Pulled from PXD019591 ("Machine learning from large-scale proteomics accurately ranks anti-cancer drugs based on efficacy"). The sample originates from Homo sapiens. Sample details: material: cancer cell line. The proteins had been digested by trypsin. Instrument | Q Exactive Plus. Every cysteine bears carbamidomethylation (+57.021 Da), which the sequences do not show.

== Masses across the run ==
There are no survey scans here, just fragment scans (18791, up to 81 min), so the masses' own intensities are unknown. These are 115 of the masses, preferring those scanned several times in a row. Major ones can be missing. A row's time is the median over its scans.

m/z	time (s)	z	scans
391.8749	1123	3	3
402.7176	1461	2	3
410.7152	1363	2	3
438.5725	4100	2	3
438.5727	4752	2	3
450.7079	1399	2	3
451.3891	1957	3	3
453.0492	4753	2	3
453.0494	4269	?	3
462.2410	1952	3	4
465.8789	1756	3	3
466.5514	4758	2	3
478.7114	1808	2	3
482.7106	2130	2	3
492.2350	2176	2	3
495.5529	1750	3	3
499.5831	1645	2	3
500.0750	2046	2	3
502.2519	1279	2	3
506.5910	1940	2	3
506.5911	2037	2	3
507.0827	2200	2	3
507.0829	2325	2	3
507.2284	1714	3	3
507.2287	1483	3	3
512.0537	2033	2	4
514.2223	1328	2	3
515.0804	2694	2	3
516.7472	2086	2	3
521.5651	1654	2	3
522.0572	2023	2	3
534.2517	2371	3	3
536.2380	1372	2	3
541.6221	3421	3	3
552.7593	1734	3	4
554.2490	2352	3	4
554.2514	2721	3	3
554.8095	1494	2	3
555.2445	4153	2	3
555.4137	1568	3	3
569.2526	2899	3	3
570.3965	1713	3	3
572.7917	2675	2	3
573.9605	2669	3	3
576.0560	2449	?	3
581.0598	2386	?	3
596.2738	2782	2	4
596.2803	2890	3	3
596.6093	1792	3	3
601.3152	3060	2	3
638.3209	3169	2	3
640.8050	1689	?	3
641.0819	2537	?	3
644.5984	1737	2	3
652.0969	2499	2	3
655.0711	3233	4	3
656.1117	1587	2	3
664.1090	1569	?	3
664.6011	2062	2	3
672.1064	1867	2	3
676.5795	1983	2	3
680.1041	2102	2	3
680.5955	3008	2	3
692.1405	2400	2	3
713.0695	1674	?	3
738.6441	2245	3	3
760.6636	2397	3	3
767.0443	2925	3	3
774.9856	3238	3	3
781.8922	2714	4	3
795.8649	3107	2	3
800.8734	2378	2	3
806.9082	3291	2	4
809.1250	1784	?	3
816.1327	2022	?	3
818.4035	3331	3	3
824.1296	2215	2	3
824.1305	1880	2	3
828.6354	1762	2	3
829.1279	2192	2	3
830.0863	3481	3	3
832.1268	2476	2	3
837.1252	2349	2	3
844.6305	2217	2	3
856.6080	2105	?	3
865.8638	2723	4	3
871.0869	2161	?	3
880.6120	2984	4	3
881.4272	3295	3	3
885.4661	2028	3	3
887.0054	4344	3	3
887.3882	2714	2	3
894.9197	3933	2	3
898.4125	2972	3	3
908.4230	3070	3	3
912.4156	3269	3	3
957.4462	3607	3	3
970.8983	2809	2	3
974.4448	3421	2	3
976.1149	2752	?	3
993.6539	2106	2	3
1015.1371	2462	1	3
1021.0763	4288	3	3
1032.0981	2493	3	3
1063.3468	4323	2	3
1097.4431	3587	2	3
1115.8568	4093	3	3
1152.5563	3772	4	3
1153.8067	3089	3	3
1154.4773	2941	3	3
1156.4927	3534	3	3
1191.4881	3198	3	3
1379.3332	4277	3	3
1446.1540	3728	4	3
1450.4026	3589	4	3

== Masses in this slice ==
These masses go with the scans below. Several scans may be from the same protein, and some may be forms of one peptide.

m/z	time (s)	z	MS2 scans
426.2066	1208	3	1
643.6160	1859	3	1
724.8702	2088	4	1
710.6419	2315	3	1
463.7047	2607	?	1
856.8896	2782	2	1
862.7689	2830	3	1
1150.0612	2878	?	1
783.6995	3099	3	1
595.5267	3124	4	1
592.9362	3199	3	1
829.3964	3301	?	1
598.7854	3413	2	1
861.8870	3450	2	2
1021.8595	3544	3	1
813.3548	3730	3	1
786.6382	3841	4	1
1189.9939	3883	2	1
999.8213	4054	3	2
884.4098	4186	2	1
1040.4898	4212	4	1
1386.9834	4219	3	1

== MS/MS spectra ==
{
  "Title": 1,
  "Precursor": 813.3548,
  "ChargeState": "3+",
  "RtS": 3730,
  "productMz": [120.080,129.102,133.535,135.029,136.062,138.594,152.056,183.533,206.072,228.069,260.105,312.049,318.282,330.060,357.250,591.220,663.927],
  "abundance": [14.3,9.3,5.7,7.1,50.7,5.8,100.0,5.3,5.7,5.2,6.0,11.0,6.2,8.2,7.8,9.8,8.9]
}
Candidates, best first:
1. MQEAMTQEVSDVFSDTTT[Phospho]PIK 0.35
2. MQEAMTQEVSDVFS[Phospho]DTTTPIK 0.10
3. MQEAMTQEVSDVFSDTT[Phospho]TPIK 0.10
4. MQEAMTQEVSDVFSDT[Phospho]TTPIK 0.05
Source protein: Vinculin (VCL, P18206), if the peptide is right
Peak assignments under the best match:
imm(F) 120.080
y1-18 129.102
b2 260.105
y3 357.250
b5 591.220

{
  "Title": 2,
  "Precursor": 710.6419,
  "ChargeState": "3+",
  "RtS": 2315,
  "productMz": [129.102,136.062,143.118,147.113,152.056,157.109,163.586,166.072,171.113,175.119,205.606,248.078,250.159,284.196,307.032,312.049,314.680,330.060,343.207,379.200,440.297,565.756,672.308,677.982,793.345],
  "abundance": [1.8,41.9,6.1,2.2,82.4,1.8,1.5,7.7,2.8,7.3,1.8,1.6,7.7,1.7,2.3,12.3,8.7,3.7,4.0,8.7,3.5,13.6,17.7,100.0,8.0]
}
Candidates, best first:
1. RGLLY[Phospho]DSDEEDEERPAR 0.55
2. RGLLYDS[Phospho]DEEDEERPAR 0.35
Source protein: DNA replication licensing factor MCM2 (MCM2, P49736)
Peak assignments under the best match:
internal GL-28 143.118
y1-18 157.109
internal GL 171.113
y1 175.119
y4^2+ 250.159
internal GLL 284.196
y5^2+ 314.680
y3 343.207
y6^2+ 379.200
b4 440.297
y9^2+ 565.756
p-98^3+ 677.982

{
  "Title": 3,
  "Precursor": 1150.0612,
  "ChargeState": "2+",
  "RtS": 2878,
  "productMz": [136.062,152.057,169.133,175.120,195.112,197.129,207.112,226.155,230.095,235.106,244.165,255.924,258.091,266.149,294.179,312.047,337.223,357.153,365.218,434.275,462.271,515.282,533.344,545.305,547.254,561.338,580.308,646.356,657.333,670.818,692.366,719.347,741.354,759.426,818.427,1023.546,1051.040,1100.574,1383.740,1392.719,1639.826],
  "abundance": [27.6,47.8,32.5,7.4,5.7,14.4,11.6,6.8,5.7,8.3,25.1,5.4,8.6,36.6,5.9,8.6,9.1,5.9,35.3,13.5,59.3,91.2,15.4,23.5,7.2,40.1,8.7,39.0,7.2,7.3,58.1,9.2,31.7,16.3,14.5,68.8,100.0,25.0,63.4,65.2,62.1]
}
Candidates, best first:
1. VPPAPVPCPPPS[Phospho]PGPSAVPSSPK 0.90
Source protein: BAG family molecular chaperone regulator 3 (BAG3, O95817)
Peak assignments:
a2 169.133
internal PP 195.112
b2 197.129
y2-18 226.155
internal PC-28 230.095
y2 244.165
internal PC 258.091
internal PPA 266.149
b3 294.179
a4 337.223
b4 365.218
a5 434.275
b5 462.271
y5 515.282
a6 533.344
b6 561.338
y15-98^2+ 692.366
y15^2+ 741.354
b8 818.427
y11 1023.546

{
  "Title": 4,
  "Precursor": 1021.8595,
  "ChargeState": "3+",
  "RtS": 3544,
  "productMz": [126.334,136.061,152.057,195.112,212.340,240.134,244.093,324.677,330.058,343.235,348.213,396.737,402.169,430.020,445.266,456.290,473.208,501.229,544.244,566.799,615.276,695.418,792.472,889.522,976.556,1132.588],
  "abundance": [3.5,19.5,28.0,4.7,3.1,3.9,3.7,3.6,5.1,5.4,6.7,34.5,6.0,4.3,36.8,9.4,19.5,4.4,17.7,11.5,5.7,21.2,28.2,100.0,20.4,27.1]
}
Candidates, best first:
1. LSGINEIPRPFS[Phospho]PPVTSNTSPPPAAPLAR 0.40
2. LSGINEIPRPFSPPVTS[Phospho]NTSPPPAAPLAR 0.10
Source protein: F-BAR domain only protein 2 (FCHO2, Q0JRZ9), if the peptide is right
Peak assignments under the best match:
internal PP 195.112
b3-18 240.134
internal NE 244.093
y7^2+ 348.213
y8^2+ 396.737
y9^2+ 445.266
y4 456.290
y7 695.418
y8 792.472
y9 889.522
y10 976.556

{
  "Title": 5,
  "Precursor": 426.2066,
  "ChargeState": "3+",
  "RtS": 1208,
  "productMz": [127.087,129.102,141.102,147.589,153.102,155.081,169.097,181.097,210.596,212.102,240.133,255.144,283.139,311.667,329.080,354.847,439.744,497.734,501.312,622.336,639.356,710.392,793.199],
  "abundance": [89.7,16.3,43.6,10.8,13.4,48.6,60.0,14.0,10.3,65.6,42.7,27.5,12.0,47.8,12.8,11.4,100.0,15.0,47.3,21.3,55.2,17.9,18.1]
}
Candidates, best first:
1. GPGAPAASS[Phospho]PTRK 0.70
2. GPGAPAAS[Phospho]SPTRK 0.20
Source protein: Beta/gamma crystallin domain-containing protein 2 (CRYBG2, Q8N1P7)
Peak assignments under the best match:
a2 127.087
y1-18 129.102
b2 155.081
b3 212.102
internal APA 240.133
a4 255.144
b4 283.139
y9^2+ 497.734
y4 501.312

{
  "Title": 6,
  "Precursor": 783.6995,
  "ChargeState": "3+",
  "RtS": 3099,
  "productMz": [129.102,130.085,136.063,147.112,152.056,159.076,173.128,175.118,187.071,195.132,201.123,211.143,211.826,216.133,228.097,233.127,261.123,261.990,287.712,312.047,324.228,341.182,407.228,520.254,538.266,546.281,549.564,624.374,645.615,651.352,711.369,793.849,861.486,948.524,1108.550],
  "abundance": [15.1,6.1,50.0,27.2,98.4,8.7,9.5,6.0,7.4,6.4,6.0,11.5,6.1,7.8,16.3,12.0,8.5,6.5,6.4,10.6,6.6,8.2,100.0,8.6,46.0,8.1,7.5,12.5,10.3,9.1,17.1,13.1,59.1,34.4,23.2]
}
Candidates, best first:
1. SKSTAALS[Phospho]GEAASCSPIIMPYK 0.45
2. SKSTAALSGEAAS[Phospho]CSPIIMPYK 0.15
3. SKS[Phospho]TAALSGEAASCSPIIMPYK 0.15
4. SKST[Phospho]AALSGEAASCSPIIMPYK 0.05
Source protein: Ensconsin (MAP7, Q14244)
Peak assignments under the best match:
y1-18 129.102
y1-17 130.085
y1 147.112
internal AS 159.076
internal GE 187.071
internal PI 211.143
b2 216.133
y4-17^2+ 261.123
internal PII 324.228
y3 407.228
y4-18 520.254
y4 538.266
b6 546.281
y5 651.352
y7 861.486
y8 948.524
y9 1108.550

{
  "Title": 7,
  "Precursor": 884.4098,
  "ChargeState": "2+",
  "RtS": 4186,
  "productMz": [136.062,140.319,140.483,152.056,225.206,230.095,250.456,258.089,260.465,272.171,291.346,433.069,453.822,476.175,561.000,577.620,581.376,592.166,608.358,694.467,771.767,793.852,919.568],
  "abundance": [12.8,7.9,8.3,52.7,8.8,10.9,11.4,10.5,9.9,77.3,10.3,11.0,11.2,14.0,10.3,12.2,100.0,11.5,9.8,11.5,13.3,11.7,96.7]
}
Candidates, best first:
1. [Gln->pyro-Glu]-QTS[Phospho]PDPCPQLPLVPR 0.70
2. [Gln->pyro-Glu]-QT[Phospho]SPDPCPQLPLVPR 0.15
Source protein: Endoribonuclease ZC3H12A (ZC3H12A, Q5D1E8)
Peak assignments under the best match:
internal PC-28 230.095
internal PC 258.089
y2 272.171
y5 581.376
b5 592.166
y6 694.467
y8 919.568

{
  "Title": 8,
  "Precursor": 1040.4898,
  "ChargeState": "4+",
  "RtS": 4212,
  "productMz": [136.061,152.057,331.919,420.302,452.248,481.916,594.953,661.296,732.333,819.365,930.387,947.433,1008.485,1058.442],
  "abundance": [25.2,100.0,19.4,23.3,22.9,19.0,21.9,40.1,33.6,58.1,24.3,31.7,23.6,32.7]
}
Candidates, best first:
1. GPLPSPTAGLEESSGQGPSS[Phospho]PVALLGQVQDFQQSAECQPK 0.30
2. GPLPSPTAGLEESSGQGPS[Phospho]SPVALLGQVQDFQQSAECQPK 0.05
3. GPLPSPTAGLEES[Phospho]SGQGPSSPVALLGQVQDFQQSAECQPK 0.05
4. GPLPSPTAGLEESS[Phospho]GQGPSSPVALLGQVQDFQQSAECQPK 0.05
Source protein: Pleckstrin homology domain-containing family G member 3 (PLEKHG3, A1L390), if the peptide is right
Peak assignments under the best match:
b5 452.248
y5 661.296
y6 732.333
y7 819.365

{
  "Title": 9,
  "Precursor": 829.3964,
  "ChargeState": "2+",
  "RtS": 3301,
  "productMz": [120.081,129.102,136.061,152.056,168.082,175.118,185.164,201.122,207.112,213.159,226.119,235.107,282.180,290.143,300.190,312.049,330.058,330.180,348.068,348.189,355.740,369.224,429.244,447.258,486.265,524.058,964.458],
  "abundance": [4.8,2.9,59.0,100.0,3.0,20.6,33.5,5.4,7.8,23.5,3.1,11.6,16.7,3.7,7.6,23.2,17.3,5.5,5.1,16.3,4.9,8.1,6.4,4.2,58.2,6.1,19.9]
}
Candidates, best first:
1. VISFIENTST[Phospho]PVDR 0.40
2. VISFIENT[Phospho]STPVDR 0.25
3. VISFIENTS[Phospho]TPVDR 0.20
Source protein: TBC1 domain family member 23 (TBC1D23, Q9NUY8)
Peak assignments under the best match:
imm(F) 120.081
y1 175.118
a2 185.164
b2 213.159
b3-18 282.180
y2 290.143
b3 300.190
internal ISF-18 330.180
internal ISF 348.189
b4-18 429.244
b4 447.258
y4 486.265

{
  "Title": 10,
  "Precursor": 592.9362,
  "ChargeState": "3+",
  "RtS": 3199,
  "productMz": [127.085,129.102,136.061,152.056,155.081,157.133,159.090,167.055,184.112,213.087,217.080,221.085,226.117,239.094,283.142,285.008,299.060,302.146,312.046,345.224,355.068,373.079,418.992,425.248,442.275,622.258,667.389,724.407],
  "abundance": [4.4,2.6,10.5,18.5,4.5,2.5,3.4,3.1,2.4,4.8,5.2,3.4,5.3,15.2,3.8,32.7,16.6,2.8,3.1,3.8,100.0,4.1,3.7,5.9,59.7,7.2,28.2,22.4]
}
Candidates, best first:
1. ASTPDWVS[Phospho]EGPQPGLR 0.50
2. AST[Phospho]PDWVSEGPQPGLR 0.25
3. AS[Phospho]TPDWVSEGPQPGLR 0.15
Source protein: Mitotic interactor and substrate of PLK1 (MISP, Q8IVT2)
Peak assignments under the best match:
imm(W) 159.090
internal GPQ 283.142
y3 345.224
y4-17 425.248
y4 442.275
y6 667.389
y7 724.407

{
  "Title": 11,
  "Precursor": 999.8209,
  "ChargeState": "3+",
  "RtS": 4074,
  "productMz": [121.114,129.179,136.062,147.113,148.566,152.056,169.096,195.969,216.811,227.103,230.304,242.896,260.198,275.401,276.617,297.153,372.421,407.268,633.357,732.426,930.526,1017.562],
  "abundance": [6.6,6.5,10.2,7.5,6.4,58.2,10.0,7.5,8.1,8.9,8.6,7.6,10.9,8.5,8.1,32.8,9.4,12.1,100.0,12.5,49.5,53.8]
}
Candidates, best first:
1. VSES[Phospho]PSPVTTNTPAQFASVSPTVPEFLK 0.20
2. VSESPS[Phospho]PVTTNTPAQFASVSPTVPEFLK 0.20
3. VSESPSPVTTNT[Phospho]PAQFASVSPTVPEFLK 0.15
4. VSESPSPVTTNTPAQFAS[Phospho]VSPTVPEFLK 0.15
Source protein: Myocardin-related transcription factor B (MRTFB, Q9ULH7), if the peptide is right
Peak assignments under the best match:
y1 147.113
b2-18 169.096
internal PE 227.103
y2 260.198
internal PAQ 297.153
y3 407.268
y5 633.357
y6 732.426
y8 930.526
y9 1017.562

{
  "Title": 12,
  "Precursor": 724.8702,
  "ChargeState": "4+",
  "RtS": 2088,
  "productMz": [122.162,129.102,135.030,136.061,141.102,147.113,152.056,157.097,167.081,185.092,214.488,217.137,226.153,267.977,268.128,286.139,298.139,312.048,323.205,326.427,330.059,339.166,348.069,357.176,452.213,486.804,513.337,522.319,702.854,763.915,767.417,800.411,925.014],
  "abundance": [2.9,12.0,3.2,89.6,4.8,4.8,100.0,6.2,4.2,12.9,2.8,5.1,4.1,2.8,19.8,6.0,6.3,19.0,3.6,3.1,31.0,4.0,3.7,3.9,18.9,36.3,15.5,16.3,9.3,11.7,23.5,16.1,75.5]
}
Candidates, best first:
1. AAPS[Phospho]TAPAEATPPKPGEAEAPPKHPGVLK 0.25
2. AAPSTAPAEAT[Phospho]PPKPGEAEAPPKHPGVLK 0.20
3. AAPST[Phospho]APAEATPPKPGEAEAPPKHPGVLK 0.15
Source protein: BAG family molecular chaperone regulator 3 (BAG3, O95817), if the peptide is right
Peak assignments under the best match:
y1-18 129.102
y1 147.113
internal PAE 298.139
internal PPK 323.205
y9^2+ 486.804
y5 513.337
y10^2+ 522.319
y15^2+ 763.915
y18^2+ 925.014

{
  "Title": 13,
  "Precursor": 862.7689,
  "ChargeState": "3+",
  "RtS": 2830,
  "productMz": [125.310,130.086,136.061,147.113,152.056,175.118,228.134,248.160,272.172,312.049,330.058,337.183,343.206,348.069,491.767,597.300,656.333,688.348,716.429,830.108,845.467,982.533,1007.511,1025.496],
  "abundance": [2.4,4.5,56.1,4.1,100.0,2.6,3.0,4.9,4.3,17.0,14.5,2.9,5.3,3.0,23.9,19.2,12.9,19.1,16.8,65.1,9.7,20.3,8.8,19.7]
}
Candidates, best first:
1. SVRPTDSNVS[Phospho]PAISIHEIGAVGATK 0.75
2. SVRPTDS[Phospho]NVSPAISIHEIGAVGATK 0.10
Source protein: Phosphorylase b kinase regulatory subunit alpha, skeletal muscle isoform (PHKA1, P46020)
Peak assignments under the best match:
y1-17 130.086
y1 147.113
internal GAV 228.134
y2 248.160
b3 343.206
y10^2+ 491.767
b12-98^2+ 597.300
b6 656.333
y8 716.429
p-98^3+ 830.108
y9 845.467
y10 982.533
b20-98^2+ 1007.511
b10-98 1025.496

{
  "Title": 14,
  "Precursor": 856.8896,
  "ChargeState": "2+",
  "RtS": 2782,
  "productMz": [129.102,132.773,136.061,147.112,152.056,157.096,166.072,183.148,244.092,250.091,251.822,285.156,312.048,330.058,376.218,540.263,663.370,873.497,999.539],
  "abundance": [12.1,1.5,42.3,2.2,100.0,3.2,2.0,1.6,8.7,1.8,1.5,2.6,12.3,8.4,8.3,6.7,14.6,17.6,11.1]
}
Candidates, best first:
1. GVQDSEGS[Phospho]PISSLTQK 0.85
Source protein: Beta/gamma crystallin domain-containing protein 2 (CRYBG2, Q8N1P7)
Peak assignments:
a2 129.102
y1 147.112
b2 157.096
b3 285.156
y3 376.218
y10-18^2+ 540.263
y6 663.370
y8 873.497
y10-98 999.539

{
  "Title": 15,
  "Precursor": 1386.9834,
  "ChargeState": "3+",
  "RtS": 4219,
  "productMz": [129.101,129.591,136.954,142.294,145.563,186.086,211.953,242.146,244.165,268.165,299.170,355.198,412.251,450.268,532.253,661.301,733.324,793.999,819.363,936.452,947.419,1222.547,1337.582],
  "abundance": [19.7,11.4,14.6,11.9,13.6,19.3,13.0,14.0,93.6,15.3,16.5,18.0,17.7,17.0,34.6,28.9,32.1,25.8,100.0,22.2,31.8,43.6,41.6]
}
Candidates, best first:
1. GPLPSPTAGLEESSGQGPSS[Phospho]PVALLGQVQDFQQSAECQPK 0.25
2. GPLPS[Phospho]PTAGLEESSGQGPSSPVALLGQVQDFQQSAECQPK 0.10
3. GPLPSPTAGLEESSGQGPS[Phospho]SPVALLGQVQDFQQSAECQPK 0.05
4. GPLPSPTAGLEES[Phospho]SGQGPSSPVALLGQVQDFQQSAECQPK 0.05
Source protein: Pleckstrin homology domain-containing family G member 3 (PLEKHG3, A1L390), if the peptide is right
Peak assignments under the best match:
y1-18 129.101
internal GQ 186.086
y2 244.165
b3 268.165
internal LGQ 299.170
y3-17 355.198
internal LLGQ 412.251
y4 532.253
y5 661.301
y12^2+ 733.324
y7 819.363
y8 947.419
y10 1222.547
y11 1337.582

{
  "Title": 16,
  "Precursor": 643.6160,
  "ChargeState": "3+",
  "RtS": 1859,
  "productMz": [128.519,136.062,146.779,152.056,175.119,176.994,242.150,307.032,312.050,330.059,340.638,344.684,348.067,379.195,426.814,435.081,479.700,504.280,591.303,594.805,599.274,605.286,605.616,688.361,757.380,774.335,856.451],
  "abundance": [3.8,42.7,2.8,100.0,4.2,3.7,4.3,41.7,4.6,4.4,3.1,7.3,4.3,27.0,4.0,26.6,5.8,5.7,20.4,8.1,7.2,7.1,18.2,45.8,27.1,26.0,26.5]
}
Candidates, best first:
1. ERESSANNSVS[Phospho]PSESLR 0.90
Source protein: Transducin-like enhancer protein 3 (TLE3, Q04726)
Peak assignments:
y1 175.119
y6^2+ 344.684
y7-98^2+ 379.195
b9-17^2+ 479.700
y4 504.280
y5 591.303
y6 688.361
y7-98 757.380
b7 774.335
y8-98 856.451

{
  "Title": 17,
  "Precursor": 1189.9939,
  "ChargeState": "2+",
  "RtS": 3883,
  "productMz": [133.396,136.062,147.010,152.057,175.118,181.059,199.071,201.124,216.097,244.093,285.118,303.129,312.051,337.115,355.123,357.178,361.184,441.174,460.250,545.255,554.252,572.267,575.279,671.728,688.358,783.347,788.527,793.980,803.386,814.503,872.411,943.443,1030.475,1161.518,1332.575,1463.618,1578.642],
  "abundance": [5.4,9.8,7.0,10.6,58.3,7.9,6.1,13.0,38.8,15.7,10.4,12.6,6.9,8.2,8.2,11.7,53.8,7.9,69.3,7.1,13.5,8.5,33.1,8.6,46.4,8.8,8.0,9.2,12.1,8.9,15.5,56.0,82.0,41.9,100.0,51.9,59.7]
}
Candidates, best first:
1. SQSSSLLDMGNMSAS[Phospho]DLDVADR 0.98
Source protein: Isoform 2 of Exocyst complex component 1 (EXOC1, Q9NV70-2) (or a close relative)
Peak assignments:
y1 175.118
b2-17 199.071
internal SL 201.124
b2 216.097
b3-18 285.118
b3 303.129
y3 361.184
y4 460.250
b6-18 572.267
y5 575.279
y6 688.358
y7 803.386
y8-98 872.411
y9-98 943.443
y10-98 1030.475
y11-98 1161.518
y13-98 1332.575
y14-98 1463.618
y15-98 1578.642

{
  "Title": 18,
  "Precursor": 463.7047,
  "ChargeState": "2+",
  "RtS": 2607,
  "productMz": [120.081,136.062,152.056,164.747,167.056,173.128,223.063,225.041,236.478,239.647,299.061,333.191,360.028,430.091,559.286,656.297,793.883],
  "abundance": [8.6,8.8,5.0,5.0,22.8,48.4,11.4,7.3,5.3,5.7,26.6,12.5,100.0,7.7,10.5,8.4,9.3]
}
Candidates, best first:
1. SIS[Phospho]PEWK 0.50
2. S[Phospho]ISPEWK 0.40
Source protein: Unconventional myosin-Ic (MYO1C, O00159)
Peak assignments under the best match:
a2 173.128
y2 333.191
y4 559.286

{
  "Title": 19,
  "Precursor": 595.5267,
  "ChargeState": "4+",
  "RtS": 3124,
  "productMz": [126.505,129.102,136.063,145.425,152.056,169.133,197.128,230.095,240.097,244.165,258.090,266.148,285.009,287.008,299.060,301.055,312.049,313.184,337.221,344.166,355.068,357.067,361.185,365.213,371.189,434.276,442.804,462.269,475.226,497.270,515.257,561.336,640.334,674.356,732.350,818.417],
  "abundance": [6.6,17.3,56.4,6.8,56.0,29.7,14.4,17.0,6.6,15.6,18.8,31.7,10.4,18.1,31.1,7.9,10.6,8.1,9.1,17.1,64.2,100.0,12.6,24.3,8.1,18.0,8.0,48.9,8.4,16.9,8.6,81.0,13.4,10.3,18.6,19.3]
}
Against scan 3, this peptide measures about 79.97 Da heavier. Recurring here: scan 3's b2, b4, b5, b6, b8 and y2.
Candidates, best first:
1. VPPAPVPCPPPS[Phospho]PGPSAVPSS[Phospho]PK 0.65
2. VPPAPVPCPPPSPGPS[Phospho]AVPSS[Phospho]PK 0.10
3. VPPAPVPCPPPS[Phospho]PGPSAVPS[Phospho]SPK 0.05
Source protein: BAG family molecular chaperone regulator 3 (BAG3, O95817)
Peak assignments under the best match:
y1-18 129.102
a2 169.133
b2 197.128
y2 244.165
internal PPA 266.148
y3-98 313.184
a4 337.221
b4 365.213
a5 434.276
b5 462.269
y9^2+ 475.226
y5-98 497.270
b6 561.336
y15-98^2+ 732.350
b8 818.417

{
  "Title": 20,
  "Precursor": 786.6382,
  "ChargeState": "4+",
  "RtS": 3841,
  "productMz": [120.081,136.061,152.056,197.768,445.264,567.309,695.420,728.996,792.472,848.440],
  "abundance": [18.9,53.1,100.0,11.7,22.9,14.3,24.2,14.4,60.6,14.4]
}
Candidates, best first:
1. LSGINEIPRPFS[Phospho]PPVTSNTS[Phospho]PPPAAPLAR 0.15
2. LS[Phospho]GINEIPRPFS[Phospho]PPVTSNTSPPPAAPLAR 0.10
3. LS[Phospho]GINEIPRPFSPPVTSNTS[Phospho]PPPAAPLAR 0.10
Source protein: F-BAR domain only protein 2 (FCHO2, Q0JRZ9), if the peptide is right
Peak assignments under the best match:
imm(F) 120.081
y9^2+ 445.264
y7 695.420
y8 792.472

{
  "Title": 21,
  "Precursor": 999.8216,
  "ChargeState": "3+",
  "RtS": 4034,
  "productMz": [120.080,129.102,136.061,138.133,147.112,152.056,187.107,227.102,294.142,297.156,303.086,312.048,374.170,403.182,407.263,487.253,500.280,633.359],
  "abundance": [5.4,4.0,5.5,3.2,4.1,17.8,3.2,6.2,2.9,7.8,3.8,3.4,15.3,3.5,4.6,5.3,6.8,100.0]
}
Candidates, best first:
1. VSESPSPVTTNTPAQFASVS[Phospho]PTVPEFLK 0.45
Source protein: Myocardin-related transcription factor B (MRTFB, Q9ULH7), if the peptide is right
Peak assignments:
imm(F) 120.080
y1-18 129.102
y1 147.112
b2 187.107
internal PE 227.102
internal PAQ 297.156
internal PEF 374.170
b4 403.182
y3 407.263
internal PEFL 487.253
y9-98^2+ 500.280
y5 633.359

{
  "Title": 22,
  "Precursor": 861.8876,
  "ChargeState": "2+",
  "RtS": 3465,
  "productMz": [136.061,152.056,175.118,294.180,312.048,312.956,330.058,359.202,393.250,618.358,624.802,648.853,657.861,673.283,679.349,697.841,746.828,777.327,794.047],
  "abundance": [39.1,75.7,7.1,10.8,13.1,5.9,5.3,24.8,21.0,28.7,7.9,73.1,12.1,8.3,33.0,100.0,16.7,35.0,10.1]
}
Candidates, best first:
1. MVPPVVVGS[Phospho]PPGS[Phospho]PSR 0.90
Source protein: Beta/gamma crystallin domain-containing protein 2 (CRYBG2, Q8N1P7)
Peak assignments:
y1 175.118
internal VPP 294.180
y3 359.202
internal VPPV 393.250
y7-98 679.349
y14-98^2+ 697.841
y14^2+ 746.828
y7 777.327

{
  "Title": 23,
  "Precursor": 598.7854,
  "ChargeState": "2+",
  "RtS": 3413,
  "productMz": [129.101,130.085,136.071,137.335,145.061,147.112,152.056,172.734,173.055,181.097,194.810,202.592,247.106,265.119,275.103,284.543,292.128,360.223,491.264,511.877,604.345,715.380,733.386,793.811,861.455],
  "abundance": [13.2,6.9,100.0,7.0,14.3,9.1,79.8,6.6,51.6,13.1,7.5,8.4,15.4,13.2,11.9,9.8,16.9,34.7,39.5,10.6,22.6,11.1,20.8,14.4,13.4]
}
Candidates, best first: unassigned

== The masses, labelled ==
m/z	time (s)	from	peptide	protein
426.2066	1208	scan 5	GPGAPAASS[Phospho]PTRK (site uncertain)	CRYBG2
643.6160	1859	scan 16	ERESSANNSVS[Phospho]PSESLR	TLE3
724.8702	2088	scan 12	AAPS[Phospho]TAPAEATPPKPGEAEAPPKHPGVLK (only a guess)	BAG3, if the peptide is right
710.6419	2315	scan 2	RGLLY[Phospho]DSDEEDEERPAR (site uncertain)	MCM2
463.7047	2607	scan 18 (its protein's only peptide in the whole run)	SIS[Phospho]PEWK (site uncertain)	MYO1C (rests on one peptide)
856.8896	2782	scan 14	GVQDSEGS[Phospho]PISSLTQK	CRYBG2
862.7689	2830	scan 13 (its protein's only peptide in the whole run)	SVRPTDSNVS[Phospho]PAISIHEIGAVGATK (site uncertain)	PHKA1 (rests on one peptide)
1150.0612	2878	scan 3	VPPAPVPCPPPS[Phospho]PGPSAVPSSPK	BAG3
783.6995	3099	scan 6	SKSTAALS[Phospho]GEAASCSPIIMPYK (site uncertain)	MAP7
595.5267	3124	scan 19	VPPAPVPCPPPS[Phospho]PGPSAVPSS[Phospho]PK (site uncertain)	BAG3
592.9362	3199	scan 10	ASTPDWVS[Phospho]EGPQPGLR (site uncertain)	MISP
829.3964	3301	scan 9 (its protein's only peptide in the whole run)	VISFIENTST[Phospho]PVDR (site uncertain)	TBC1D23 (rests on one peptide)
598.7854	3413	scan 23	not assigned	-
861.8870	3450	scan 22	MVPPVVVGS[Phospho]PPGS[Phospho]PSR	CRYBG2
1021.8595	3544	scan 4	LSGINEIPRPFS[Phospho]PPVTSNTSPPPAAPLAR (only a guess)	FCHO2, if the peptide is right
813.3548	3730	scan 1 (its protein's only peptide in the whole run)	MQEAMTQEVSDVFSDTTT[Phospho]PIK (only a guess)	VCL, if the peptide is right (rests on one peptide)
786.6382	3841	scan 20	LSGINEIPRPFS[Phospho]PPVTSNTS[Phospho]PPPAAPLAR (only a guess)	FCHO2, if the peptide is right
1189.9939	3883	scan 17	SQSSSLLDMGNMSAS[Phospho]DLDVADR	EXOC1 (or a close relative)
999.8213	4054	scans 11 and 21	VSESPSPVTTNTPAQFASVS[Phospho]PTVPEFLK (only a guess)	MRTFB, if the peptide is right
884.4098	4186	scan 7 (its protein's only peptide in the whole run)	[Gln->pyro-Glu]-QTS[Phospho]PDPCPQLPLVPR (site uncertain)	ZC3H12A (rests on one peptide)
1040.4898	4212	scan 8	GPLPSPTAGLEESSGQGPSS[Phospho]PVALLGQVQDFQQSAECQPK (only a guess)	PLEKHG3, if the peptide is right
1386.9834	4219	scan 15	GPLPSPTAGLEESSGQGPSS[Phospho]PVALLGQVQDFQQSAECQPK (only a guess)	PLEKHG3, if the peptide is right

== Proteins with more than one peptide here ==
- Scans 5, 14 and 22: 3 peptides of Beta/gamma crystallin domain-containing protein 2 (CRYBG2, Q8N1P7). These scans cover residues 216-231, 466-478 and 681-696 of its 1661 residues.